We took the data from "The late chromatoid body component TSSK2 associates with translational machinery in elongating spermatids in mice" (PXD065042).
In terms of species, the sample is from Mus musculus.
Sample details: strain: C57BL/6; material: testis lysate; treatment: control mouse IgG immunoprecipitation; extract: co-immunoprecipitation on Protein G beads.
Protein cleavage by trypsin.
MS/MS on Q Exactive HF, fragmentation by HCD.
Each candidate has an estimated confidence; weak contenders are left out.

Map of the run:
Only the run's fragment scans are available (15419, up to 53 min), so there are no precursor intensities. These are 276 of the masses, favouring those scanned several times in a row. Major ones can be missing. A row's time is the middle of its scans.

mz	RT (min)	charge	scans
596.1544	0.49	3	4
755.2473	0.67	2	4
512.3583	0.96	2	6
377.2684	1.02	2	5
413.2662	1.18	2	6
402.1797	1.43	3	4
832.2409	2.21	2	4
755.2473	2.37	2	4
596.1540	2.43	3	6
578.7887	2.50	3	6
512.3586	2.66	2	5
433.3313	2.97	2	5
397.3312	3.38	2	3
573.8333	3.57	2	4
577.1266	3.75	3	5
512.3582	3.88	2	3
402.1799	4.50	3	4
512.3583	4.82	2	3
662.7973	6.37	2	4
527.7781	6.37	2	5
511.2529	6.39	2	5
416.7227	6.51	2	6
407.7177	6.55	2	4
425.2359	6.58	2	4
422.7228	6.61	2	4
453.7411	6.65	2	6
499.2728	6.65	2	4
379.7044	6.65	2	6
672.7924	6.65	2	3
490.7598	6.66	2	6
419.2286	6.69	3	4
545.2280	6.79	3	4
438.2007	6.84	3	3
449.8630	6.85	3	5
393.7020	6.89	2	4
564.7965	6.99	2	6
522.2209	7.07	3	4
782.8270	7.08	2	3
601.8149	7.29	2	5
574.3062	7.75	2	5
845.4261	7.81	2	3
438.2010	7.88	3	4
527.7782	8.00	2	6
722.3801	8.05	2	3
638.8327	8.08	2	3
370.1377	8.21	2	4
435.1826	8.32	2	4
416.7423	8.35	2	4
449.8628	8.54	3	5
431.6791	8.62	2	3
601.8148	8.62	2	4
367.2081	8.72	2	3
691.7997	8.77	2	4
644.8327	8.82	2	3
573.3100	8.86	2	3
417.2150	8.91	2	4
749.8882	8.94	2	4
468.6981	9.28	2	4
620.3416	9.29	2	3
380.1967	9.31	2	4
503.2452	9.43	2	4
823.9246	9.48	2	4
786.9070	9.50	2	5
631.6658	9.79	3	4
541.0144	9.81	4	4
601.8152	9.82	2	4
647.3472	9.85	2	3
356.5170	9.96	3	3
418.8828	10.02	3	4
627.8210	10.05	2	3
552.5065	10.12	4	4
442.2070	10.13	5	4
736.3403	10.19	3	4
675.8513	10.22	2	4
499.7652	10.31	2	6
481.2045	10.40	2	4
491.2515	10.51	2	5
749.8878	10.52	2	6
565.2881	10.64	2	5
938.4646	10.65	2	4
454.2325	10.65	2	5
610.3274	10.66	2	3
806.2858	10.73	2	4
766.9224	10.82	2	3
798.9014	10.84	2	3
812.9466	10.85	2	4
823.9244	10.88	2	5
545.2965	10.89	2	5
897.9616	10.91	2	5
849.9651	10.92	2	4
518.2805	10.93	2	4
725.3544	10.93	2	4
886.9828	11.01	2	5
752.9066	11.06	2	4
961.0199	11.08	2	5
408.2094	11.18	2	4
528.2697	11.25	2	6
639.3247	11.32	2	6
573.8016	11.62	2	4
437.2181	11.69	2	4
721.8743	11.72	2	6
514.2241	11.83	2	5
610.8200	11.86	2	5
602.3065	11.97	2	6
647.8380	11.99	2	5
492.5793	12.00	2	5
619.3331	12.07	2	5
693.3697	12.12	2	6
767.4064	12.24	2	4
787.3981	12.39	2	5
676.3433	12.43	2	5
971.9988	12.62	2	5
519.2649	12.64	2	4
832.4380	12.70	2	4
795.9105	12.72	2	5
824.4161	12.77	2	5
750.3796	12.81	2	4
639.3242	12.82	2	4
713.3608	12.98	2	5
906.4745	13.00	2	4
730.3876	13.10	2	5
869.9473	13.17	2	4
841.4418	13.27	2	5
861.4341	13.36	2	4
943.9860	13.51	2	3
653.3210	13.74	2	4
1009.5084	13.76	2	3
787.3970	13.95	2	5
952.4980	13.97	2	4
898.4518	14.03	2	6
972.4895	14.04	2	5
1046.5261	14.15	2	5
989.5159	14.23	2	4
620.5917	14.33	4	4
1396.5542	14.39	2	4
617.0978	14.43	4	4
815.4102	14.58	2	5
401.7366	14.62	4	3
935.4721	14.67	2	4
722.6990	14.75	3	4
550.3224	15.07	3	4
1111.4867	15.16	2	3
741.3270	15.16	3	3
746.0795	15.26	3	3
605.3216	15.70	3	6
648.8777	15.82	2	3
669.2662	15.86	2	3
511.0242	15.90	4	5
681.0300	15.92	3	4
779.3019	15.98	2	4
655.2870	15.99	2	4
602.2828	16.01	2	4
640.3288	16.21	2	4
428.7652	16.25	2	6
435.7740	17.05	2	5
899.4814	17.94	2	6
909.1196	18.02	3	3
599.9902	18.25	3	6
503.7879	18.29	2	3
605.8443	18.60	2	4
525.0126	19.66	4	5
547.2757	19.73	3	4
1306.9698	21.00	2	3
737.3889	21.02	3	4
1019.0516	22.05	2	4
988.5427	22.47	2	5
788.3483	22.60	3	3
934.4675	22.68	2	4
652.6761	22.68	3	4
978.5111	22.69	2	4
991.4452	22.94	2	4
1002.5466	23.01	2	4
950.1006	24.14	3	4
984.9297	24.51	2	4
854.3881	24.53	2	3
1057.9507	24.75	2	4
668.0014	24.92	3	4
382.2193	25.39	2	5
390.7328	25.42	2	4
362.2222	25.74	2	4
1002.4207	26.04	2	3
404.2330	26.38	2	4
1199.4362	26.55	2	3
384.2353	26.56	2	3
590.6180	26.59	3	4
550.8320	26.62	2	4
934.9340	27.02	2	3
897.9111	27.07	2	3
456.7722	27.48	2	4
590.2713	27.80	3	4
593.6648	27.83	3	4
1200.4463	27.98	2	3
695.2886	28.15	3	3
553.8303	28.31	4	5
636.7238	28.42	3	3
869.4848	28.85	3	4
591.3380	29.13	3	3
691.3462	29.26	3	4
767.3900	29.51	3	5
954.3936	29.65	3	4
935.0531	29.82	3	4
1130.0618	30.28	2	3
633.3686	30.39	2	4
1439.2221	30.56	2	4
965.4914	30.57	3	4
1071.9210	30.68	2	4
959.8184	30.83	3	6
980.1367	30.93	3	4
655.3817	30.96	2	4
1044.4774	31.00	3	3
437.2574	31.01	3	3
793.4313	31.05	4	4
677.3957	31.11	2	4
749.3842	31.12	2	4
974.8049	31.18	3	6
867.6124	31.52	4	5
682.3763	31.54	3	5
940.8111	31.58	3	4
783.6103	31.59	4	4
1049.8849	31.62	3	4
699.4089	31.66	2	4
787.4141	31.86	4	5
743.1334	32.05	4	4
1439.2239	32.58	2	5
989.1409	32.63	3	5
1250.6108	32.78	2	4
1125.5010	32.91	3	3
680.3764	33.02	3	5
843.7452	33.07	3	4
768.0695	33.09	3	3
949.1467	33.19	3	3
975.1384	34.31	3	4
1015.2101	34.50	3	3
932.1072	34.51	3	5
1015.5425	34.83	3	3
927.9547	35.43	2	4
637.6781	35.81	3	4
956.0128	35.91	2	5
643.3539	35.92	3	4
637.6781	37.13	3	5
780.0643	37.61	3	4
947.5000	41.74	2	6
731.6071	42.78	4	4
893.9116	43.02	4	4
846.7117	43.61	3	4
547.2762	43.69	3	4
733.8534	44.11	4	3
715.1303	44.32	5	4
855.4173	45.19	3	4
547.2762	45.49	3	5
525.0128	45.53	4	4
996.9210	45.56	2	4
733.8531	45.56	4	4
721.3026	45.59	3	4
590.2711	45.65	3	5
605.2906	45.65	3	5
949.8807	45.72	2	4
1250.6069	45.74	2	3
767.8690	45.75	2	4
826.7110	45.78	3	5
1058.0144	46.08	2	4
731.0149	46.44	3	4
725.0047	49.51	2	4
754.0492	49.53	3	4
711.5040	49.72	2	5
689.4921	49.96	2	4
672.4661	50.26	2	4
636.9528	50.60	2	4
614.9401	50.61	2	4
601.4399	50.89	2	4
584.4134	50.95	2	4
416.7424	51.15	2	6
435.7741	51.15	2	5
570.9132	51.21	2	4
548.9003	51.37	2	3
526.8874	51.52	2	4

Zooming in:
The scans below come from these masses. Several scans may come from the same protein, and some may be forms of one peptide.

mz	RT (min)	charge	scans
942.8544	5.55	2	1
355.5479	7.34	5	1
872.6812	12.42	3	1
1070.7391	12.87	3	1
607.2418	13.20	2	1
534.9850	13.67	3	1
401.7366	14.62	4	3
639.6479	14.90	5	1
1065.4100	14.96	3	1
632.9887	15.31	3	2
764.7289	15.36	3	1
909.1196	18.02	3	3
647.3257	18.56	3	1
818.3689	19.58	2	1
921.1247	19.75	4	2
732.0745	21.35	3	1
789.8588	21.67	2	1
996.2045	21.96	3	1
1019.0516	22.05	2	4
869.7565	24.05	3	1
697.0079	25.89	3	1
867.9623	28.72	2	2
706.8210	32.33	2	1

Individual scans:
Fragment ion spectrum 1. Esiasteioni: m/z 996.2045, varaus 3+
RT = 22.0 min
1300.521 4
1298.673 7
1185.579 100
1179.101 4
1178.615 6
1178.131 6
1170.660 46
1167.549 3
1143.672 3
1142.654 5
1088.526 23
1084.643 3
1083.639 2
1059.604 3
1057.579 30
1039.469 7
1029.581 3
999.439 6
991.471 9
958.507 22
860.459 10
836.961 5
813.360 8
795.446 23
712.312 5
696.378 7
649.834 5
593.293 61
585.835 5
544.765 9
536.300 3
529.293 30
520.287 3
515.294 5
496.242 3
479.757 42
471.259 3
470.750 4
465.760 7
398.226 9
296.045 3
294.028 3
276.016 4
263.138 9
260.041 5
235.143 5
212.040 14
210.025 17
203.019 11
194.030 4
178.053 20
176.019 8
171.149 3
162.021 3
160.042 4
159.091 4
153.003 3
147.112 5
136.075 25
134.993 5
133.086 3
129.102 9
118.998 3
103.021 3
Peaks accounted for:
y1 +K: 147.112
b2 +YV: 263.138
y1-18: 129.102
y9-18: 1029.581
y9-18^2+: 515.294
b19-17^2+: 1178.131
a2: 235.143
imm. Y: 136.075
Rank 1: YVVLYDAELTFVRQLEIYRASRPGK
Probability: 25%

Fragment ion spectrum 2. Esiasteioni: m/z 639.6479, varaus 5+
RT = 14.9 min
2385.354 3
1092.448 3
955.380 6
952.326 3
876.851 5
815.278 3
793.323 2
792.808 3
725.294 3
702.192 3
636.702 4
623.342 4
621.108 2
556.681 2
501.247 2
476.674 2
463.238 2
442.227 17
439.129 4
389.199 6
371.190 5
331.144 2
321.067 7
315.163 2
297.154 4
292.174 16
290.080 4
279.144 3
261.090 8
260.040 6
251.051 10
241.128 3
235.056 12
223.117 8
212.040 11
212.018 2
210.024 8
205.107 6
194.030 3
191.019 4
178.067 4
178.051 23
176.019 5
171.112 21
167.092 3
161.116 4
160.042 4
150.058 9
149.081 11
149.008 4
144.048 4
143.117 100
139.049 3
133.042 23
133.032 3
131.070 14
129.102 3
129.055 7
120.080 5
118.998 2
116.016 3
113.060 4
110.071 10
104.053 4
Peaks accounted for:
y1 +M: 150.058
y3 +C[Carbamidomethyl]E: 439.129
y6 +KGT: 725.294
y8 +TE: 955.380
y9 +H: 1092.448
y13^2+: 792.808
y15^2+ +PA: 876.851
b2 +AV: 171.112
b3 +C[Carbamidomethyl]: 331.144
y2-18: 261.090
a2: 143.117
int(EKG-18): 297.154
int(EKG): 315.163
int(PAGFQ): 501.247
imm. M: 104.053
imm. H: 110.071
imm. F: 120.080
imm. C(cam): 133.042
Rank 1: AVC[Carbamidomethyl]C[Carbamidomethyl]EDHIHC[Carbamidomethyl]C[Carbamidomethyl]PAGFQC[Carbamidomethyl]HTEKGTC[Carbamidomethyl]EM
Probability: 90%
Source protein: Progranulin (Grn, P28798)

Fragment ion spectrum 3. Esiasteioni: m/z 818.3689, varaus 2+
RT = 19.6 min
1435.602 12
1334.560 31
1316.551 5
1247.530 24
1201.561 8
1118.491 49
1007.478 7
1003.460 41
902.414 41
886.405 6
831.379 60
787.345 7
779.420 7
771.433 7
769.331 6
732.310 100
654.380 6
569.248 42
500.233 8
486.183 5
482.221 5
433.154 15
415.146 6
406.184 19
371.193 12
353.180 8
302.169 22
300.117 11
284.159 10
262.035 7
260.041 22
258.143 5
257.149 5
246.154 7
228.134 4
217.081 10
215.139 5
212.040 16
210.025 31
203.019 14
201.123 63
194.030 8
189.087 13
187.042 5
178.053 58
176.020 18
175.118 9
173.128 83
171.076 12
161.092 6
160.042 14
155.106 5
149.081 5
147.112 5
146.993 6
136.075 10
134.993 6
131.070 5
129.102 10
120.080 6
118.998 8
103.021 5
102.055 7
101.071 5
Peaks accounted for:
y1 +R: 175.118
y2 +A: 246.154
y3 +C[Carbamidomethyl]: 406.184
y4 +Y: 569.248
y5 +Y: 732.310
y6 +V: 831.379
y7 +A: 902.414
y8 +T: 1003.460
y9 +D: 1118.491
y10 +E: 1247.530
y11 +S: 1334.560
y12 +T: 1435.602
b2 +SL: 201.123
b3 +T: 302.169
y11-18: 1316.551
b3-18: 284.159
b4-18: 371.193
b5-18: 500.233
b8-18: 787.345
b9-18: 886.405
a2: 173.128
int(TS-28): 161.092
int(TS-18): 171.076
int(TS): 189.087
int(LT): 215.139
int(SE): 217.081
int(TSED): 433.154
imm. E: 102.055
imm. Y: 136.075
Rank 1: SLTSEDTAVYYC[Carbamidomethyl]AR
Probability: 99%
Source protein: Immunoglobulin heavy variable V1-18 (Ighv1-18, A0A0A6YXN4)

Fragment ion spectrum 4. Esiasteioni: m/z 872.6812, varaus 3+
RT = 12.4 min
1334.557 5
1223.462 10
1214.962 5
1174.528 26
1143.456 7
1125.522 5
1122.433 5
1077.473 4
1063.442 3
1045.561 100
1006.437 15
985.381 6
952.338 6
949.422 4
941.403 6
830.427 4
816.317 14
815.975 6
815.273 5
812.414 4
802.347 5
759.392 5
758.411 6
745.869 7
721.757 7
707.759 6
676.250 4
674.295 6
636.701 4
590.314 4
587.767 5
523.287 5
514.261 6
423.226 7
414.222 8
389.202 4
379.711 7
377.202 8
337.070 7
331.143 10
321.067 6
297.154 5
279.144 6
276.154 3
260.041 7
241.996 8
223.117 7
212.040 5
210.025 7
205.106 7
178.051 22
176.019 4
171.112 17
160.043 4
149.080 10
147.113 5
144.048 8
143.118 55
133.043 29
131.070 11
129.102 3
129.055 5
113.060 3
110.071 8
Against scan 2, the neutral mass is about 578.18 Da lighter. Recurring here: that scan's b2 and b3. Shifted by that mass, divided by the ion's charge: that scan's y6 to 147.113 (y1 here), y8 to 377.202 (y3 here), y9 to 514.261 (y4 here), y15^2+ to 587.767 (y10^2+ here).
Peaks accounted for:
y1 +K: 147.113
y2 +E: 276.154
y3 +T: 377.202
y4 +H: 514.261
y5 +C[Carbamidomethyl]: 674.295
y6 +Q: 802.347
y7 +F: 949.422
y8 +G: 1006.437
y9 +A: 1077.473
y10 +P: 1174.528
y10^2+: 587.767
y11 +C[Carbamidomethyl]: 1334.557
y13^2+ +HC[Carbamidomethyl]: 816.317
y15^2+ +HI: 941.403
y17^2+ +ED: 1063.442
y18^2+ +C[Carbamidomethyl]: 1143.456
y19^2+ +C[Carbamidomethyl]: 1223.462
y19^3+: 815.975
b2 +AV: 171.112
b3 +C[Carbamidomethyl]: 331.143
b8: 985.381
b9 +H: 1122.433
b11^2+ +C[Carbamidomethyl]C[Carbamidomethyl]: 721.757
y1-18: 129.102
y19-17^2+: 1214.962
a2: 143.118
int(C[Carbamidomethyl]C[Carbamidomethyl]): 321.067
imm. H: 110.071
imm. C(cam): 133.043
Rank 1: AVC[Carbamidomethyl]C[Carbamidomethyl]EDHIHC[Carbamidomethyl]C[Carbamidomethyl]PAGFQC[Carbamidomethyl]HTEK
Probability: 99%
Source protein: Progranulin (Grn, P28798)

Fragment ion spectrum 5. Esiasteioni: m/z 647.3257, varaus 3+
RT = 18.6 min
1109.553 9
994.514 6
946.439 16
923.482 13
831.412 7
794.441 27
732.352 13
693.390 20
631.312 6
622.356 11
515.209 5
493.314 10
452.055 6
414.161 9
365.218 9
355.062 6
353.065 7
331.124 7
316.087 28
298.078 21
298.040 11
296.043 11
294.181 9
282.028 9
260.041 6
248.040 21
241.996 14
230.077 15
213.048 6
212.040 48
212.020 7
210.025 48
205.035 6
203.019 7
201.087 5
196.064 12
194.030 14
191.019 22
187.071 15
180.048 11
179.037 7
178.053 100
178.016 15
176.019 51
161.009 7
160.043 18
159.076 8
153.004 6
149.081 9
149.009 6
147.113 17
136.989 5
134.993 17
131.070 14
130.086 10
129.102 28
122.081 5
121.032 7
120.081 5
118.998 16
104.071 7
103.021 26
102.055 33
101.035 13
Peaks accounted for:
y1 +K: 147.113
y2 +F: 294.181
y3 +A: 365.218
y4 +K: 493.314
y5 +E: 622.356
y6 +A: 693.390
y7 +T: 794.441
y8 +E: 923.482
y9 +A: 994.514
y10 +D: 1109.553
b1 +[Carbamyl]-G: 101.035
b2 +E: 230.077
b3 +T: 331.124
b7: 732.352
b8 +V: 831.412
b9 +D: 946.439
y1-18: 129.102
y1-17: 130.086
b4-18: 414.161
b5-18: 515.209
imm. E: 102.055
imm. F: 120.081
Rank 1: [Carbamyl]-GETTTKAVDAETAEKAFK
Probability: 85%
Source protein: Immunoglobulin G-binding protein G (spg, P06654, Streptococcus sp.), a common contaminant

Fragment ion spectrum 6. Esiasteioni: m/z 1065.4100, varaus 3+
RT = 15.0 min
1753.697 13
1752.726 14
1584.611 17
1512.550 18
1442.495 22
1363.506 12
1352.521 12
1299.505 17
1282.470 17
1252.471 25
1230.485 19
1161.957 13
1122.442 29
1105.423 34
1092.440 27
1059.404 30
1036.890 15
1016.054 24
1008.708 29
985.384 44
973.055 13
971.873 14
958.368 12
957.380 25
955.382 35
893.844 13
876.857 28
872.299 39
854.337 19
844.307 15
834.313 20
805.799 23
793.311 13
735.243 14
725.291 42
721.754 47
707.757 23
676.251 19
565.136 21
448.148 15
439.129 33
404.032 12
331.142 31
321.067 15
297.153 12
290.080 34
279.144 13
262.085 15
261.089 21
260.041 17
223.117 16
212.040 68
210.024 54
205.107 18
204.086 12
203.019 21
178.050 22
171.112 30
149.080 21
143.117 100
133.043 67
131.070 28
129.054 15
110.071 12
Same neutral mass as scan 2, at another charge and at about the same time. Recurring here: that scan's b2, b3, y3, y6, y8, y9 and y15^2+.
Peaks accounted for:
y3 +C[Carbamidomethyl]EM: 439.129
y6 +KGT: 725.291
y7 +E: 854.337
y8 +T: 955.382
y9 +H: 1092.440
y10 +C[Carbamidomethyl]: 1252.471
y13 +GFQ: 1584.611
y15^2+ +PA: 876.857
y17^2+ +C[Carbamidomethyl]C[Carbamidomethyl]: 1036.890
y18^2+ +H: 1105.423
y19^2+ +I: 1161.957
y20^2+ +H: 1230.485
y22^2+ +ED: 1352.521
y24^2+ +C[Carbamidomethyl]C[Carbamidomethyl]: 1512.550
y24^3+: 1008.708
b2 +AV: 171.112
b3 +C[Carbamidomethyl]: 331.142
b6 +C[Carbamidomethyl]ED: 735.243
b7 +H: 872.299
b8 +I: 985.384
b9 +H: 1122.442
b10 +C[Carbamidomethyl]: 1282.470
b11 +C[Carbamidomethyl]: 1442.495
b11^2+: 721.754
b13^2+ +PA: 805.799
b14^2+ +G: 834.313
b16^2+ +FQ: 971.873
b21^2+: 1299.505
y2-18: 261.089
y11-17: 1363.506
a2: 143.117
a7: 844.307
parent-18^3+: 1059.404
int(TC[Carbamidomethyl]): 262.085
int(C[Carbamidomethyl]E): 290.080
int(C[Carbamidomethyl]C[Carbamidomethyl]): 321.067
int(GTC[Carbamidomethyl]E): 448.148
int(C[Carbamidomethyl]C[Carbamidomethyl]ED): 565.136
imm. H: 110.071
imm. C(cam): 133.043
Rank 1: AVC[Carbamidomethyl]C[Carbamidomethyl]EDHIHC[Carbamidomethyl]C[Carbamidomethyl]PAGFQC[Carbamidomethyl]HTEKGTC[Carbamidomethyl]EM
Probability: 99%
Source protein: Progranulin (Grn, P28798)

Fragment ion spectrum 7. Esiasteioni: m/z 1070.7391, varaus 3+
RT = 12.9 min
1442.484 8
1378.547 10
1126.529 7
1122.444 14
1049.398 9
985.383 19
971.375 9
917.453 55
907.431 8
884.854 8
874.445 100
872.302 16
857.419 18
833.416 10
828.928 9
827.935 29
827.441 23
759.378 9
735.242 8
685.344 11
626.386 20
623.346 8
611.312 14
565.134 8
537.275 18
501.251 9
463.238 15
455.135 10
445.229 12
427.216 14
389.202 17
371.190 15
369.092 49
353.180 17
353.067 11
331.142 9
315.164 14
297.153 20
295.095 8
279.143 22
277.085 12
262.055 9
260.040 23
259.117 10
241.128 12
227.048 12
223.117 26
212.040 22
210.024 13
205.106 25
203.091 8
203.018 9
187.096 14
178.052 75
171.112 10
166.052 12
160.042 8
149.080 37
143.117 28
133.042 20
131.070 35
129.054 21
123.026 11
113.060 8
Against scan 6, this peptide measures about 15.99 Da heavier. Recurring here: scan 6's b2, b3, b6, b7, b8, b9 and b11. Shifted by that mass, divided by the ion's charge: scan 6's y8 to 971.375, y15^2+ to 884.854.
Peaks accounted for:
y1 +M[Oxidation]: 166.052
y2 +E: 295.095
y8: 971.375
y15^2+: 884.854
b2 +AV: 171.112
b3 +C[Carbamidomethyl]: 331.142
b6 +C[Carbamidomethyl]ED: 735.242
b7 +H: 872.302
b8 +I: 985.383
b9 +H: 1122.444
b11 +C[Carbamidomethyl]C[Carbamidomethyl]: 1442.484
b23^2+: 1378.547
y2-18: 277.085
a2: 143.117
parent-64^3+: 1049.398
imm. C(cam): 133.042
Rank 1: AVC[Carbamidomethyl]C[Carbamidomethyl]EDHIHC[Carbamidomethyl]C[Carbamidomethyl]PAGFQC[Carbamidomethyl]HTEKGTC[Carbamidomethyl]EM[Oxidation]
Probability: 90%
Source protein: Progranulin (Grn, P28798)

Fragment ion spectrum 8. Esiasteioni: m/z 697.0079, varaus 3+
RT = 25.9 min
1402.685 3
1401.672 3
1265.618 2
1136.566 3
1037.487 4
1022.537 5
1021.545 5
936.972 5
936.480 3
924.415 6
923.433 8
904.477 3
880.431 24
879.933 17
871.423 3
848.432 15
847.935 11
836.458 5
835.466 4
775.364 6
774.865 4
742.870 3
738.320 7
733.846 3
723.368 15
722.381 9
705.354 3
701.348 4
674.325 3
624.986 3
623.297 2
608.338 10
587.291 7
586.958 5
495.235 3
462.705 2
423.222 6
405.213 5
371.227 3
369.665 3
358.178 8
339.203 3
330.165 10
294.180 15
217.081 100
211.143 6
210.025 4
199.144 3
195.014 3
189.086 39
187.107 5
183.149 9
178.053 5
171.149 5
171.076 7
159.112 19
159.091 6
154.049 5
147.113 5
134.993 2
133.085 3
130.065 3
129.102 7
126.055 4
Peaks accounted for: no assignments
Rank 1: no confident match

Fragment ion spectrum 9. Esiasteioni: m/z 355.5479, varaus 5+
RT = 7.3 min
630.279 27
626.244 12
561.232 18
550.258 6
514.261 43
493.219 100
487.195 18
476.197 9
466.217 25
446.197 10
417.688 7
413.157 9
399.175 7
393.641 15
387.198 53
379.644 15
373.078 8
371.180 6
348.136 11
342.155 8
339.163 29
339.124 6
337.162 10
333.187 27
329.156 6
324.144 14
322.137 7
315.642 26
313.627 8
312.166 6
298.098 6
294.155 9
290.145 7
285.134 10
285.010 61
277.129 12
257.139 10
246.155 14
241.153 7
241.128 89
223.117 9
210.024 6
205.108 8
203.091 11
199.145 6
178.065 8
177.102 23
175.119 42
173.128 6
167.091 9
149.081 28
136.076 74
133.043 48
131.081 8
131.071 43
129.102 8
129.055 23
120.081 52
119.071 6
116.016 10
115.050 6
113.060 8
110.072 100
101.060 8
Peaks accounted for:
y1 +R: 175.119
y2 +A: 246.155
y3 +S: 333.187
y4 +C[Carbamidomethyl]: 493.219
y5 +H: 630.279
y5^2+: 315.642
y7^2+ +GF: 417.688
y8^2+ +G: 446.197
b3 +DGR: 329.156
b4 +H: 466.217
b5 +C[Carbamidomethyl]: 626.244
b5^2+: 313.627
b6^2+ +C[Carbamidomethyl]: 393.641
y4-17: 476.197
int(GFH): 342.155
int(GGFH): 399.175
imm. H: 110.072
imm. F: 120.081
imm. C(cam): 133.043
Rank 1: DGRHC[Carbamidomethyl]C[Carbamidomethyl]PGGFHC[Carbamidomethyl]SAR
Probability: 99%
Source protein: Progranulin (Grn, P28798)

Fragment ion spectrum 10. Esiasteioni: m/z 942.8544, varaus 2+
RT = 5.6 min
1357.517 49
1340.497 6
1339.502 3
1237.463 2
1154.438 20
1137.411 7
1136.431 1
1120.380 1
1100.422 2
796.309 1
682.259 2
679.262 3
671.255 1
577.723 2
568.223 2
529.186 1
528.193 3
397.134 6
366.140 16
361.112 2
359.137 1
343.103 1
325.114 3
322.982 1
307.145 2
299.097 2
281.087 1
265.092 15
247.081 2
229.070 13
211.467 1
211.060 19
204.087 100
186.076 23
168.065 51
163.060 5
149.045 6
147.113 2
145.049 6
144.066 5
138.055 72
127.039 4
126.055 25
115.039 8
Peaks accounted for:
y1 +K: 147.113
y2 +C[Carbamidomethyl]: 307.145
y4 +TC[Carbamidomethyl]: 568.223
y5 +N: 682.259
y6 +N: 796.309
b3 +C[Carbamidomethyl]PT: 359.137
b6-17: 671.255
HexNAc fragment oxonium: 138.055
HexNAc fragment oxonium: 144.066
HexNAc-2H2O oxonium: 168.065
HexNAc-H2O oxonium: 186.076
HexNAc oxonium: 204.087
HexHexNAc oxonium: 366.140
Hex2HexNAc oxonium: 528.193
Y0^2+: 577.723
Y1^2+: 679.262
Y0: 1154.438
Y1: 1357.517
Rank 1: C[Carbamidomethyl]PTNNTC[Carbamidomethyl]C[Carbamidomethyl]K, carrying an N-glycan of composition HexNAc2Hex2 (+730.264 Da) at an undetermined site
Probability: 90%
Source protein: Progranulin (Grn, P28798)

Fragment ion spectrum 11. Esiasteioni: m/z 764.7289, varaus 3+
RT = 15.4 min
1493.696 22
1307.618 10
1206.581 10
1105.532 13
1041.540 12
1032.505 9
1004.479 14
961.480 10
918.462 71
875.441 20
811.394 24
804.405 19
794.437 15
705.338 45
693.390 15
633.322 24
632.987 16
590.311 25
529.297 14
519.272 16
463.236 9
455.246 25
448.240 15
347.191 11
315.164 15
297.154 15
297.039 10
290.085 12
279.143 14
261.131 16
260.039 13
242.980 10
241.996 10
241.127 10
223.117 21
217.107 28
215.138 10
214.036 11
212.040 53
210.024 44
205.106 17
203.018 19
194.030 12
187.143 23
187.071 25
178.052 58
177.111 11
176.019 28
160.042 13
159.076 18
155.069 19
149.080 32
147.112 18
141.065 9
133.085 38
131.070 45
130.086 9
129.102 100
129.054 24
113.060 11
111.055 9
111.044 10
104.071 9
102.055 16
Peaks accounted for: no assignments
Rank 1: not identified

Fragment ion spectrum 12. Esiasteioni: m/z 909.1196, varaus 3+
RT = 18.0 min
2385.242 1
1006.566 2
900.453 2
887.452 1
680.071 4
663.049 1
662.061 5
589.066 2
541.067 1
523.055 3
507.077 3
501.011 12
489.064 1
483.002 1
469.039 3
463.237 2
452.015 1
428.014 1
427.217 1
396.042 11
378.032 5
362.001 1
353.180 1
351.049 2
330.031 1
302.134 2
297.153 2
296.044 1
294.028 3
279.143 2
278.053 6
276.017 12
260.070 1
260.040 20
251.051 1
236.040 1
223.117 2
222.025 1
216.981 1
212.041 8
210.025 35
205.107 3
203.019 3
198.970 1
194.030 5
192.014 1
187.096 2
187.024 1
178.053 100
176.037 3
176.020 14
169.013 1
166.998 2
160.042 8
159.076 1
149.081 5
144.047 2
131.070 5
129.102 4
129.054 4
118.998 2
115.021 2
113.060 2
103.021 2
Peaks accounted for: no assignments
Rank 1: not identified

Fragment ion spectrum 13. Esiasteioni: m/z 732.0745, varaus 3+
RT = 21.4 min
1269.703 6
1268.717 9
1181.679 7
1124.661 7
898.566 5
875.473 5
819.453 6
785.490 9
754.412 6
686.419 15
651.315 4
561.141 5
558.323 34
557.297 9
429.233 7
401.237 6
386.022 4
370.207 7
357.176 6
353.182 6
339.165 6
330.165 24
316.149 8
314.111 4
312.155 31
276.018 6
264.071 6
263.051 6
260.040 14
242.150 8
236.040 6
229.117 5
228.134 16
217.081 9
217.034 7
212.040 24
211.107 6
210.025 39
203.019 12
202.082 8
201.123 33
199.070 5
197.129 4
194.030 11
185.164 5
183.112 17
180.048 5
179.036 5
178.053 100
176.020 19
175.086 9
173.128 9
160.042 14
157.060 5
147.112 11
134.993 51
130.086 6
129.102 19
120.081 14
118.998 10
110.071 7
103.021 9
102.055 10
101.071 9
Peaks accounted for:
y1 +K: 147.112
y6: 558.323
y7 +K: 686.419
y8 +V: 785.490
y9 +L: 898.566
y11 +PE: 1124.661
y12 +G: 1181.679
y13 +S: 1268.717
y16^2+ +LQQ: 819.453
b2 +LS: 201.123
b3 +E: 330.165
b4 +V: 429.233
b5 +Q: 557.297
y1-18: 129.102
y1-17: 130.086
y15-17^2+: 754.412
b2-18: 183.112
b3-18: 312.155
a2: 173.128
a4: 401.237
int(SEV): 316.149
int(EVQ-18): 339.165
int(EVQ): 357.176
int(QLQ): 370.207
imm. Q: 101.071
imm. E: 102.055
Rank 1: LSEVQLQQSGPELVKPGASVK
Probability: 99%
Source protein: Immunoglobulin heavy variable V1-18 (Ighv1-18, A0A0A6YXN4)

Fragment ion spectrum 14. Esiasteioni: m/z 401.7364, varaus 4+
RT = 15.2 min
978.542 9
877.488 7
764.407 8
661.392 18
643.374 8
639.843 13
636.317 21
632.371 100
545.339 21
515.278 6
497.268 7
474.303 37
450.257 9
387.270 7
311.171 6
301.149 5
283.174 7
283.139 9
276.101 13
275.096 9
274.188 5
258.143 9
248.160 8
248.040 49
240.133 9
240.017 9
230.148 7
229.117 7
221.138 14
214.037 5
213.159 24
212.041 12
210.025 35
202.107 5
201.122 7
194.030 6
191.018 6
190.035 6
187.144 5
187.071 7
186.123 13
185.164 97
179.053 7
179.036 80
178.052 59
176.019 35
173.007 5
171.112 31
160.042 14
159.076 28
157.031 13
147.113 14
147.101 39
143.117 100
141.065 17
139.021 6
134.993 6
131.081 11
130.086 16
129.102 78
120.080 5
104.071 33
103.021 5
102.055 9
Peaks accounted for:
y1 +K: 147.113
y11^2+: 545.339
b2 +EK: 258.143
b4 +EK: 515.278
b12^2+: 643.374
y1-18: 129.102
y1-17: 130.086
y2-17: 201.122
b2-18: 240.133
b4-18: 497.268
a1: 102.055
a2: 230.148
Rank 1: EKEKVSTAVLSITAK
Probability: 70%
Next best: VLIPIHEANRDAKK [10%]
The fragments do not clearly separate these candidates.
Source protein: 26S proteasome non-ATPase regulatory subunit 1 (Psmd1, Q3TXS7), if the peptide is right

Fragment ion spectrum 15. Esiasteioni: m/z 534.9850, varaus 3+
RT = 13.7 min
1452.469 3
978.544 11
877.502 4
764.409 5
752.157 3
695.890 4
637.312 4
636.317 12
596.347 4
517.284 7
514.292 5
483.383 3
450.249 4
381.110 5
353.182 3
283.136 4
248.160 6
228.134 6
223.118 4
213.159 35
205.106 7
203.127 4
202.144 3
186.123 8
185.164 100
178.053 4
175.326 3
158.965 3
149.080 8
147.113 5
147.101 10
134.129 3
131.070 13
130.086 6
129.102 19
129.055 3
Peaks accounted for:
y1 +K: 147.113
y2 +T: 248.160
y4 +TT: 450.249
y6 +GE: 636.317
y7 +K: 764.409
y8 +L: 877.502
y9 +T: 978.544
y13^2+: 695.890
b2 +LV: 213.159
y1-18: 129.102
y1-17: 130.086
a2: 185.164
int(GK): 186.123
int(IN): 228.134
Rank 1: LVINGKTLKGETTTK
Probability: 99%
Source protein: Immunoglobulin G-binding protein G (spg, P06654, Streptococcus sp.), a common contaminant

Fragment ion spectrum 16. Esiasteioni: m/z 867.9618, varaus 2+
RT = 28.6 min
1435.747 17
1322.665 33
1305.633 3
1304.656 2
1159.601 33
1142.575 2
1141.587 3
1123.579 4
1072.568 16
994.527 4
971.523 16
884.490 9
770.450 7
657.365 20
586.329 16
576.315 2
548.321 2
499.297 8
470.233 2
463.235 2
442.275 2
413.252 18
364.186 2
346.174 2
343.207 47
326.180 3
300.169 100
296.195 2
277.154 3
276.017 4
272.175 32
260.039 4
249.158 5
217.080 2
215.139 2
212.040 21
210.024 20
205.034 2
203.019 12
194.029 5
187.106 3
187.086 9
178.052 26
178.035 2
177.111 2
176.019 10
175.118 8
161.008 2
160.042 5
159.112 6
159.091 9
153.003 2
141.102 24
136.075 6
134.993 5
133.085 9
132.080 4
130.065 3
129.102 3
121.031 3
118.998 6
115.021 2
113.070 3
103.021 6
Peaks accounted for:
y1 +R: 175.118
y3 +PA: 343.207
y4 +V: 442.275
y5 +G: 499.297
y6 +S: 586.329
y7 +A: 657.365
y8 +L: 770.450
y9 +N: 884.490
y10 +S: 971.523
y11 +T: 1072.568
y12 +S: 1159.601
y13 +Y: 1322.665
y14 +I: 1435.747
b2 +LW: 300.169
b3 +I: 413.252
b4 +Y: 576.315
y3-17: 326.180
y12-18: 1141.587
y12-17: 1142.575
y13-18: 1304.656
y13-17: 1305.633
a2: 272.175
a4: 548.321
int(IY-28): 249.158
int(IY): 277.154
int(IYS-18): 346.174
int(IYS): 364.186
int(WIY): 463.235
imm. Y: 136.075
imm. W: 159.091
Rank 1: LWIYSTSNLASGVPAR
Probability: 99%
Source protein: Immunoglobulin kappa variable 4-57-1 (Igkv4-57-1, A0A075B5M4)

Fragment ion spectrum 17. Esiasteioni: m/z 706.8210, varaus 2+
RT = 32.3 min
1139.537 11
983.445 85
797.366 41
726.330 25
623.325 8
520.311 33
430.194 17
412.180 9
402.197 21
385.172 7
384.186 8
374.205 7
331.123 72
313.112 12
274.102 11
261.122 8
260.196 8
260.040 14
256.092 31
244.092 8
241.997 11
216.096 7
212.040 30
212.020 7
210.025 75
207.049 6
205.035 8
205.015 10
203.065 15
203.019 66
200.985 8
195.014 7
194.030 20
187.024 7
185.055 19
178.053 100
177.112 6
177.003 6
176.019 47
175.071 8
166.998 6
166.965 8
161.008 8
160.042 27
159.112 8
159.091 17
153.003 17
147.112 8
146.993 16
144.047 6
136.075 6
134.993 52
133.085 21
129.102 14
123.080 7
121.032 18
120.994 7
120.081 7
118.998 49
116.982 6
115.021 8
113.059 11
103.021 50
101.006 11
Peaks accounted for:
y1 +K: 147.112
y2 +L: 260.196
y4 +PY: 520.311
y5 +C: 623.325
y6 +C: 726.330
y7 +A: 797.366
y8 +W: 983.445
y10 +GV: 1139.537
b2 +DS: 203.065
b3 +A: 274.102
b4 +G: 331.123
b5 +V: 430.194
y1-18: 129.102
b2-18: 185.055
b3-18: 256.092
b4-18: 313.112
b5-18: 412.180
a2: 175.071
a5: 402.197
int(SAG): 216.096
int(PYL): 374.205
imm. Y: 136.075
imm. W: 159.091
Rank 1: DSAGVWACCPYLK
Probability: 99%
Source protein: Progranulin (Grn, P28798)

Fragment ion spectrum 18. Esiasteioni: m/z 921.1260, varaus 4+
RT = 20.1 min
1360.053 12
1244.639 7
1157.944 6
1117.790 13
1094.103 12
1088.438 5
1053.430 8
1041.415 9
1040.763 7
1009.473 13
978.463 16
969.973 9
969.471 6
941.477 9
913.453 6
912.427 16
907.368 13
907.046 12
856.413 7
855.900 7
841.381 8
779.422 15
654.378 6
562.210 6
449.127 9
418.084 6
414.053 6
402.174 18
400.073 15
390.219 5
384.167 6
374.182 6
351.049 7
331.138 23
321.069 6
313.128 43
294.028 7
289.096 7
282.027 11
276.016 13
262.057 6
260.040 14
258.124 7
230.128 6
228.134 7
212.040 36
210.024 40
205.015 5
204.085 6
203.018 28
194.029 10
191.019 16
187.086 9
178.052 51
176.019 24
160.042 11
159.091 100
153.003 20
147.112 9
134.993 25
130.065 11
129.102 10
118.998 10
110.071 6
Peaks accounted for:
y1 +K: 147.112
y7: 841.381
y8 +A: 912.427
y9 +P: 1009.473
y18^2+: 1157.944
y22^2+: 1360.053
y22^3+: 907.046
y25^3+ +C[Carbamidomethyl]QL: 1040.763
y26^3+ +C[Carbamidomethyl]: 1094.103
y27^3+ +A: 1117.790
b3 +GSW: 331.138
b4 +A: 402.174
b5 +C[Carbamidomethyl]: 562.210
y1-18: 129.102
b3-18: 313.128
b4-18: 384.167
a4: 374.182
int(C[Carbamidomethyl]C[Carbamidomethyl]Q): 449.127
imm. H: 110.071
imm. W: 159.091
Rank 1: GSWAC[Carbamidomethyl]C[Carbamidomethyl]QLPHAVC[Carbamidomethyl]C[Carbamidomethyl]EDRQHC[Carbamidomethyl]C[Carbamidomethyl]PAGYTC[Carbamidomethyl]NVK
Probability: 90%
Source protein: Progranulin (Grn, P28798)

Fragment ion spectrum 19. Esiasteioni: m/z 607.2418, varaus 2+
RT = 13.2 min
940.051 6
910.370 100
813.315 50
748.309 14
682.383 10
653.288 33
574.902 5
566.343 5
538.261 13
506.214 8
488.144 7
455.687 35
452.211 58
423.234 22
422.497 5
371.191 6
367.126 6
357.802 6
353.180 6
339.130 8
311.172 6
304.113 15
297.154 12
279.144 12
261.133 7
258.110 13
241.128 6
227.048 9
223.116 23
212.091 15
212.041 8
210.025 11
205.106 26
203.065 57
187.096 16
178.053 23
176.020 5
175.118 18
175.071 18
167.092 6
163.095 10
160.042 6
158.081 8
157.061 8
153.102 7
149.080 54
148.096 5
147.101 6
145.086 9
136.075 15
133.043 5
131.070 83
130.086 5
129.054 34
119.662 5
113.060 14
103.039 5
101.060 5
Peaks accounted for:
y1 +R: 175.118
y3 +FT: 423.234
y4 +D: 538.261
y5 +D: 653.288
y6 +C[Carbamidomethyl]: 813.315
y7 +P: 910.370
y7^2+: 455.687
y8^2+ +T: 506.214
b2 +SD: 203.065
b3 +T: 304.113
a2: 175.071
int(PC[Carbamidomethyl]DD): 488.144
imm. C(cam): 133.043
Rank 1: SDTPC[Carbamidomethyl]DDFTR
Probability: 99%
Source protein: Progranulin (Grn, P28798)

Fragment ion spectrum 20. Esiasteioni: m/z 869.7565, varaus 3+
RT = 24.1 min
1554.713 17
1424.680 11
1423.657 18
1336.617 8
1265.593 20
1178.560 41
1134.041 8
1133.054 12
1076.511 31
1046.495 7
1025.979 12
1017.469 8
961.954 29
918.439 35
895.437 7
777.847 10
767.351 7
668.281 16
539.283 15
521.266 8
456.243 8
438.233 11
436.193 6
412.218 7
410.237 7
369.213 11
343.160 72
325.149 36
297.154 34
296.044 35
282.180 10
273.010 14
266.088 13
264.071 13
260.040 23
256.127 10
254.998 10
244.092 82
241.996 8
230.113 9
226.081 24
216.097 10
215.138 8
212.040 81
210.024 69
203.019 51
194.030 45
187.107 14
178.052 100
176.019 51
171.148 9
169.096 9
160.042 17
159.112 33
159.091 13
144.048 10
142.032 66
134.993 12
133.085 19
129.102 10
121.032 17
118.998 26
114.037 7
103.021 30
Peaks accounted for:
y3 +TC[Carbamidomethyl]R: 436.193
y5 +TM: 668.281
y6 +V: 767.351
y7 +K: 895.437
y10 +PGE: 1178.560
y11 +S: 1265.593
y12 +A: 1336.617
y13 +S: 1423.657
y14 +M: 1554.713
y14^2+: 777.847
y17^2+ +PAI: 918.439
y18^2+ +S: 961.954
y19^2+ +Q: 1025.979
y20^2+ +T: 1076.511
y21^2+ +L: 1133.054
b2 +EN: 244.092
b3 +V: 343.160
b4 +L: 456.243
y19-17^2+: 1017.469
b2-18: 226.081
b3-18: 325.149
b4-18: 438.233
b5-18: 539.283
a2: 216.097
int(SPA): 256.127
int(PAI): 282.180
int(SPAI): 369.213
int(PGEK): 412.218
Rank 1: ENVLTQSPAIMSASPGEKVTMTC[Carbamidomethyl]R
Probability: 99%
Source protein: Immunoglobulin kappa variable 4-57-1 (Igkv4-57-1, A0A075B5M4)

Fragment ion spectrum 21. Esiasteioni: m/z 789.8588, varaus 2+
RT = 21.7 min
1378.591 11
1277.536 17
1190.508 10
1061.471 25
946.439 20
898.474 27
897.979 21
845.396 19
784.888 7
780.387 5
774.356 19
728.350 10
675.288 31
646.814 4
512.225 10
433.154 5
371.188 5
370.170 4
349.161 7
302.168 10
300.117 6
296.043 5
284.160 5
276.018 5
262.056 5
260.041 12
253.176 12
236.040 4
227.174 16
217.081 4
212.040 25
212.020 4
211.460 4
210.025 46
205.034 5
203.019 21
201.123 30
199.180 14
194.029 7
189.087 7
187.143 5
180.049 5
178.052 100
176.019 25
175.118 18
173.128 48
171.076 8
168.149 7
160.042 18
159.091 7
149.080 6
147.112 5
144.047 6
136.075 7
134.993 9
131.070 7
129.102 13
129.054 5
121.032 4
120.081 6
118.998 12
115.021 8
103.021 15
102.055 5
Relative to scan 3, this peptide measures about 57.02 Da lighter. Shared peaks include that scan's b2, b3 and y1. Shifted by that mass: that scan's y3 to 349.161, y4 to 512.225, y5 to 675.288, y6 to 774.356, y7 to 845.396.
Peaks accounted for:
y1 +R: 175.118
y3 +CA: 349.161
y4 +Y: 512.225
y5 +Y: 675.288
y6 +V: 774.356
y7 +A: 845.396
y8 +T: 946.439
y9 +D: 1061.471
y10 +E: 1190.508
y11 +S: 1277.536
y12 +T: 1378.591
b2 +SL: 201.123
b3 +T: 302.168
b3-18: 284.160
b4-18: 371.188
a2: 173.128
int(TSED): 433.154
imm. E: 102.055
imm. Y: 136.075
Rank 1: SLTSEDTAVYYCAR
Probability: 99%
Source protein: Immunoglobulin heavy variable V1-18 (Ighv1-18, A0A0A6YXN4)

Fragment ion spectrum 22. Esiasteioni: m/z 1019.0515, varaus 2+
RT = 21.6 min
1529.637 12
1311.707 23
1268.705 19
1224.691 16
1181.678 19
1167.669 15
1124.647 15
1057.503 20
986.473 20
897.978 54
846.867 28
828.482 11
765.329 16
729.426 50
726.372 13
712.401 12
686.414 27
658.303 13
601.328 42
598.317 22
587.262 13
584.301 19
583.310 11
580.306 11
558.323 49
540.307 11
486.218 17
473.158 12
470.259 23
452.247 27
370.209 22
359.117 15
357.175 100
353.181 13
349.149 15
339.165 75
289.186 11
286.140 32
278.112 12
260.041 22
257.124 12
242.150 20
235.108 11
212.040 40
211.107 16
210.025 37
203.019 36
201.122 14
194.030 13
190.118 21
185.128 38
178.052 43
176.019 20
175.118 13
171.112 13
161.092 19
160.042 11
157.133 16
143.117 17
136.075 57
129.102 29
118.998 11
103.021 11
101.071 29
Peaks accounted for: no assignments
Rank 1: no reliable match

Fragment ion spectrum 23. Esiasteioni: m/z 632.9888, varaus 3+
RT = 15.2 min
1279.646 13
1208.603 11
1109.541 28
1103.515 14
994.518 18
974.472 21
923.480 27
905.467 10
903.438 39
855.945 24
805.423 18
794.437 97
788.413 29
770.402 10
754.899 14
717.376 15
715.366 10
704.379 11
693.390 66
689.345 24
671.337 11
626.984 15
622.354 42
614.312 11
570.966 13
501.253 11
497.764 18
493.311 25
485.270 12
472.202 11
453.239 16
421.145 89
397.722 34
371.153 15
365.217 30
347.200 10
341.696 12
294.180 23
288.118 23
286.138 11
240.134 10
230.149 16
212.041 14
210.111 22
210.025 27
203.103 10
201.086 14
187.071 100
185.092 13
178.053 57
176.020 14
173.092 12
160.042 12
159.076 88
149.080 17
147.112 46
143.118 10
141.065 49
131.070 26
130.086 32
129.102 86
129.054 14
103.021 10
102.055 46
Relative to scan 5, the neutral mass is about 43.01 Da lighter. Recurring here: that scan's y3, y4, y5, y6, y7, y8, y9 and y10. Moved by the same mass: that scan's b2 to 187.071, b3 to 288.118, b7 to 689.345, b8 to 788.413, b9 to 903.438.
Peaks accounted for:
y1 +K: 147.112
y2 +F: 294.180
y3 +A: 365.217
y4 +K: 493.311
y5 +E: 622.354
y6 +A: 693.390
y6^2+: 347.200
y7 +T: 794.437
y7^2+: 397.722
y8 +E: 923.480
y9 +A: 994.518
y9^2+: 497.764
y10 +D: 1109.541
y11 +V: 1208.603
y12 +A: 1279.646
y13^2+ +K: 704.379
y14^2+ +T: 754.899
y15^2+ +T: 805.423
y16^2+ +T: 855.945
y16^3+: 570.966
b2 +GE: 187.071
b3 +T: 288.118
b7: 689.345
b8 +V: 788.413
b9 +D: 903.438
b10 +A: 974.472
b11 +E: 1103.515
y1-18: 129.102
y1-17: 130.086
y8-18: 905.467
y8-18^2+: 453.239
b4-18: 371.153
b5-18: 472.202
b7-18: 671.337
b8-18: 770.402
a2: 159.076
parent-18^3+: 626.984
int(TA): 173.092
int(TT-18): 185.092
int(AE): 201.086
int(TT): 203.103
int(TK): 230.149
int(AVD): 286.138
imm. E: 102.055
Rank 1: GETTTKAVDAETAEKAFK
Probability: 99%
Source protein: Immunoglobulin G-binding protein G (spg, P06654, Streptococcus sp.), a common contaminant

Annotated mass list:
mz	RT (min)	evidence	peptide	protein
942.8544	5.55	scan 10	C[Carbamidomethyl]PTNNTC[Carbamidomethyl]C[Carbamidomethyl]K with an N-glycan of composition HexNAc2Hex2 (+730.264 Da); the site is not settled	Grn
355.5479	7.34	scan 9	DGRHC[Carbamidomethyl]C[Carbamidomethyl]PGGFHC[Carbamidomethyl]SAR	Grn
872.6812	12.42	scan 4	AVC[Carbamidomethyl]C[Carbamidomethyl]EDHIHC[Carbamidomethyl]C[Carbamidomethyl]PAGFQC[Carbamidomethyl]HTEK	Grn
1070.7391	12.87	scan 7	AVC[Carbamidomethyl]C[Carbamidomethyl]EDHIHC[Carbamidomethyl]C[Carbamidomethyl]PAGFQC[Carbamidomethyl]HTEKGTC[Carbamidomethyl]EM[Oxidation]	Grn
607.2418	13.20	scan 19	SDTPC[Carbamidomethyl]DDFTR	Grn
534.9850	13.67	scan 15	LVINGKTLKGETTTK	spg of Streptococcus sp., a contaminant
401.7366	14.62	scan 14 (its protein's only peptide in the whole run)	EKEKVSTAVLSITAK (uncertain)	Psmd1, if the peptide is right (rests on one peptide)
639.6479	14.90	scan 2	AVC[Carbamidomethyl]C[Carbamidomethyl]EDHIHC[Carbamidomethyl]C[Carbamidomethyl]PAGFQC[Carbamidomethyl]HTEKGTC[Carbamidomethyl]EM	Grn
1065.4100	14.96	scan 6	AVC[Carbamidomethyl]C[Carbamidomethyl]EDHIHC[Carbamidomethyl]C[Carbamidomethyl]PAGFQC[Carbamidomethyl]HTEKGTC[Carbamidomethyl]EM	Grn
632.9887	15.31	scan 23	GETTTKAVDAETAEKAFK	spg of Streptococcus sp., a contaminant
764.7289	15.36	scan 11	unlabelled	-
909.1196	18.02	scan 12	unlabelled	-
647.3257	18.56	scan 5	[Carbamyl]-GETTTKAVDAETAEKAFK	spg of Streptococcus sp., a contaminant
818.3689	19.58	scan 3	SLTSEDTAVYYC[Carbamidomethyl]AR	Ighv1-18
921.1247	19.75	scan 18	GSWAC[Carbamidomethyl]C[Carbamidomethyl]QLPHAVC[Carbamidomethyl]C[Carbamidomethyl]EDRQHC[Carbamidomethyl]C[Carbamidomethyl]PAGYTC[Carbamidomethyl]NVK	Grn
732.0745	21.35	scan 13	LSEVQLQQSGPELVKPGASVK	Ighv1-18
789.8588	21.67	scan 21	SLTSEDTAVYYCAR	Ighv1-18
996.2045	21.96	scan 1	YVVLYDAELTFVRQLEIYRASRPGK (only a guess)	-
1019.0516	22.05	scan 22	unlabelled	-
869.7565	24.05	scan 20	ENVLTQSPAIMSASPGEKVTMTC[Carbamidomethyl]R	Igkv4-57-1
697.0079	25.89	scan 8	unlabelled	-
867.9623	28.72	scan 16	LWIYSTSNLASGVPAR	Igkv4-57-1
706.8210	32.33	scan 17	DSAGVWACCPYLK	Grn

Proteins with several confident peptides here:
- Scans 2, 4, 6, 7, 9, 10, 17, 18 and 19: 7 peptides of Progranulin (Grn, P28798). These scans cover residues 310-335, 360-378, 460-489, 532-544 and 550-564 of its 589 residues.
- Scans 3, 13 and 21: 2 peptides of Immunoglobulin heavy variable V1-18 (Ighv1-18, A0A0A6YXN4). These scans cover residues 18-38 and 104-117 of its 117 residues.
- Scans 5, 15 and 23: 2 peptides of Immunoglobulin G-binding protein G (spg, P06654, Streptococcus sp.), a common contaminant. These scans cover residues 301-327 of its 448 residues.
- Scans 16 and 20: 2 peptides of Immunoglobulin kappa variable 4-57-1 (Igkv4-57-1, A0A075B5M4). These scans cover residues 23-46 and 69-84 of its 119 residues.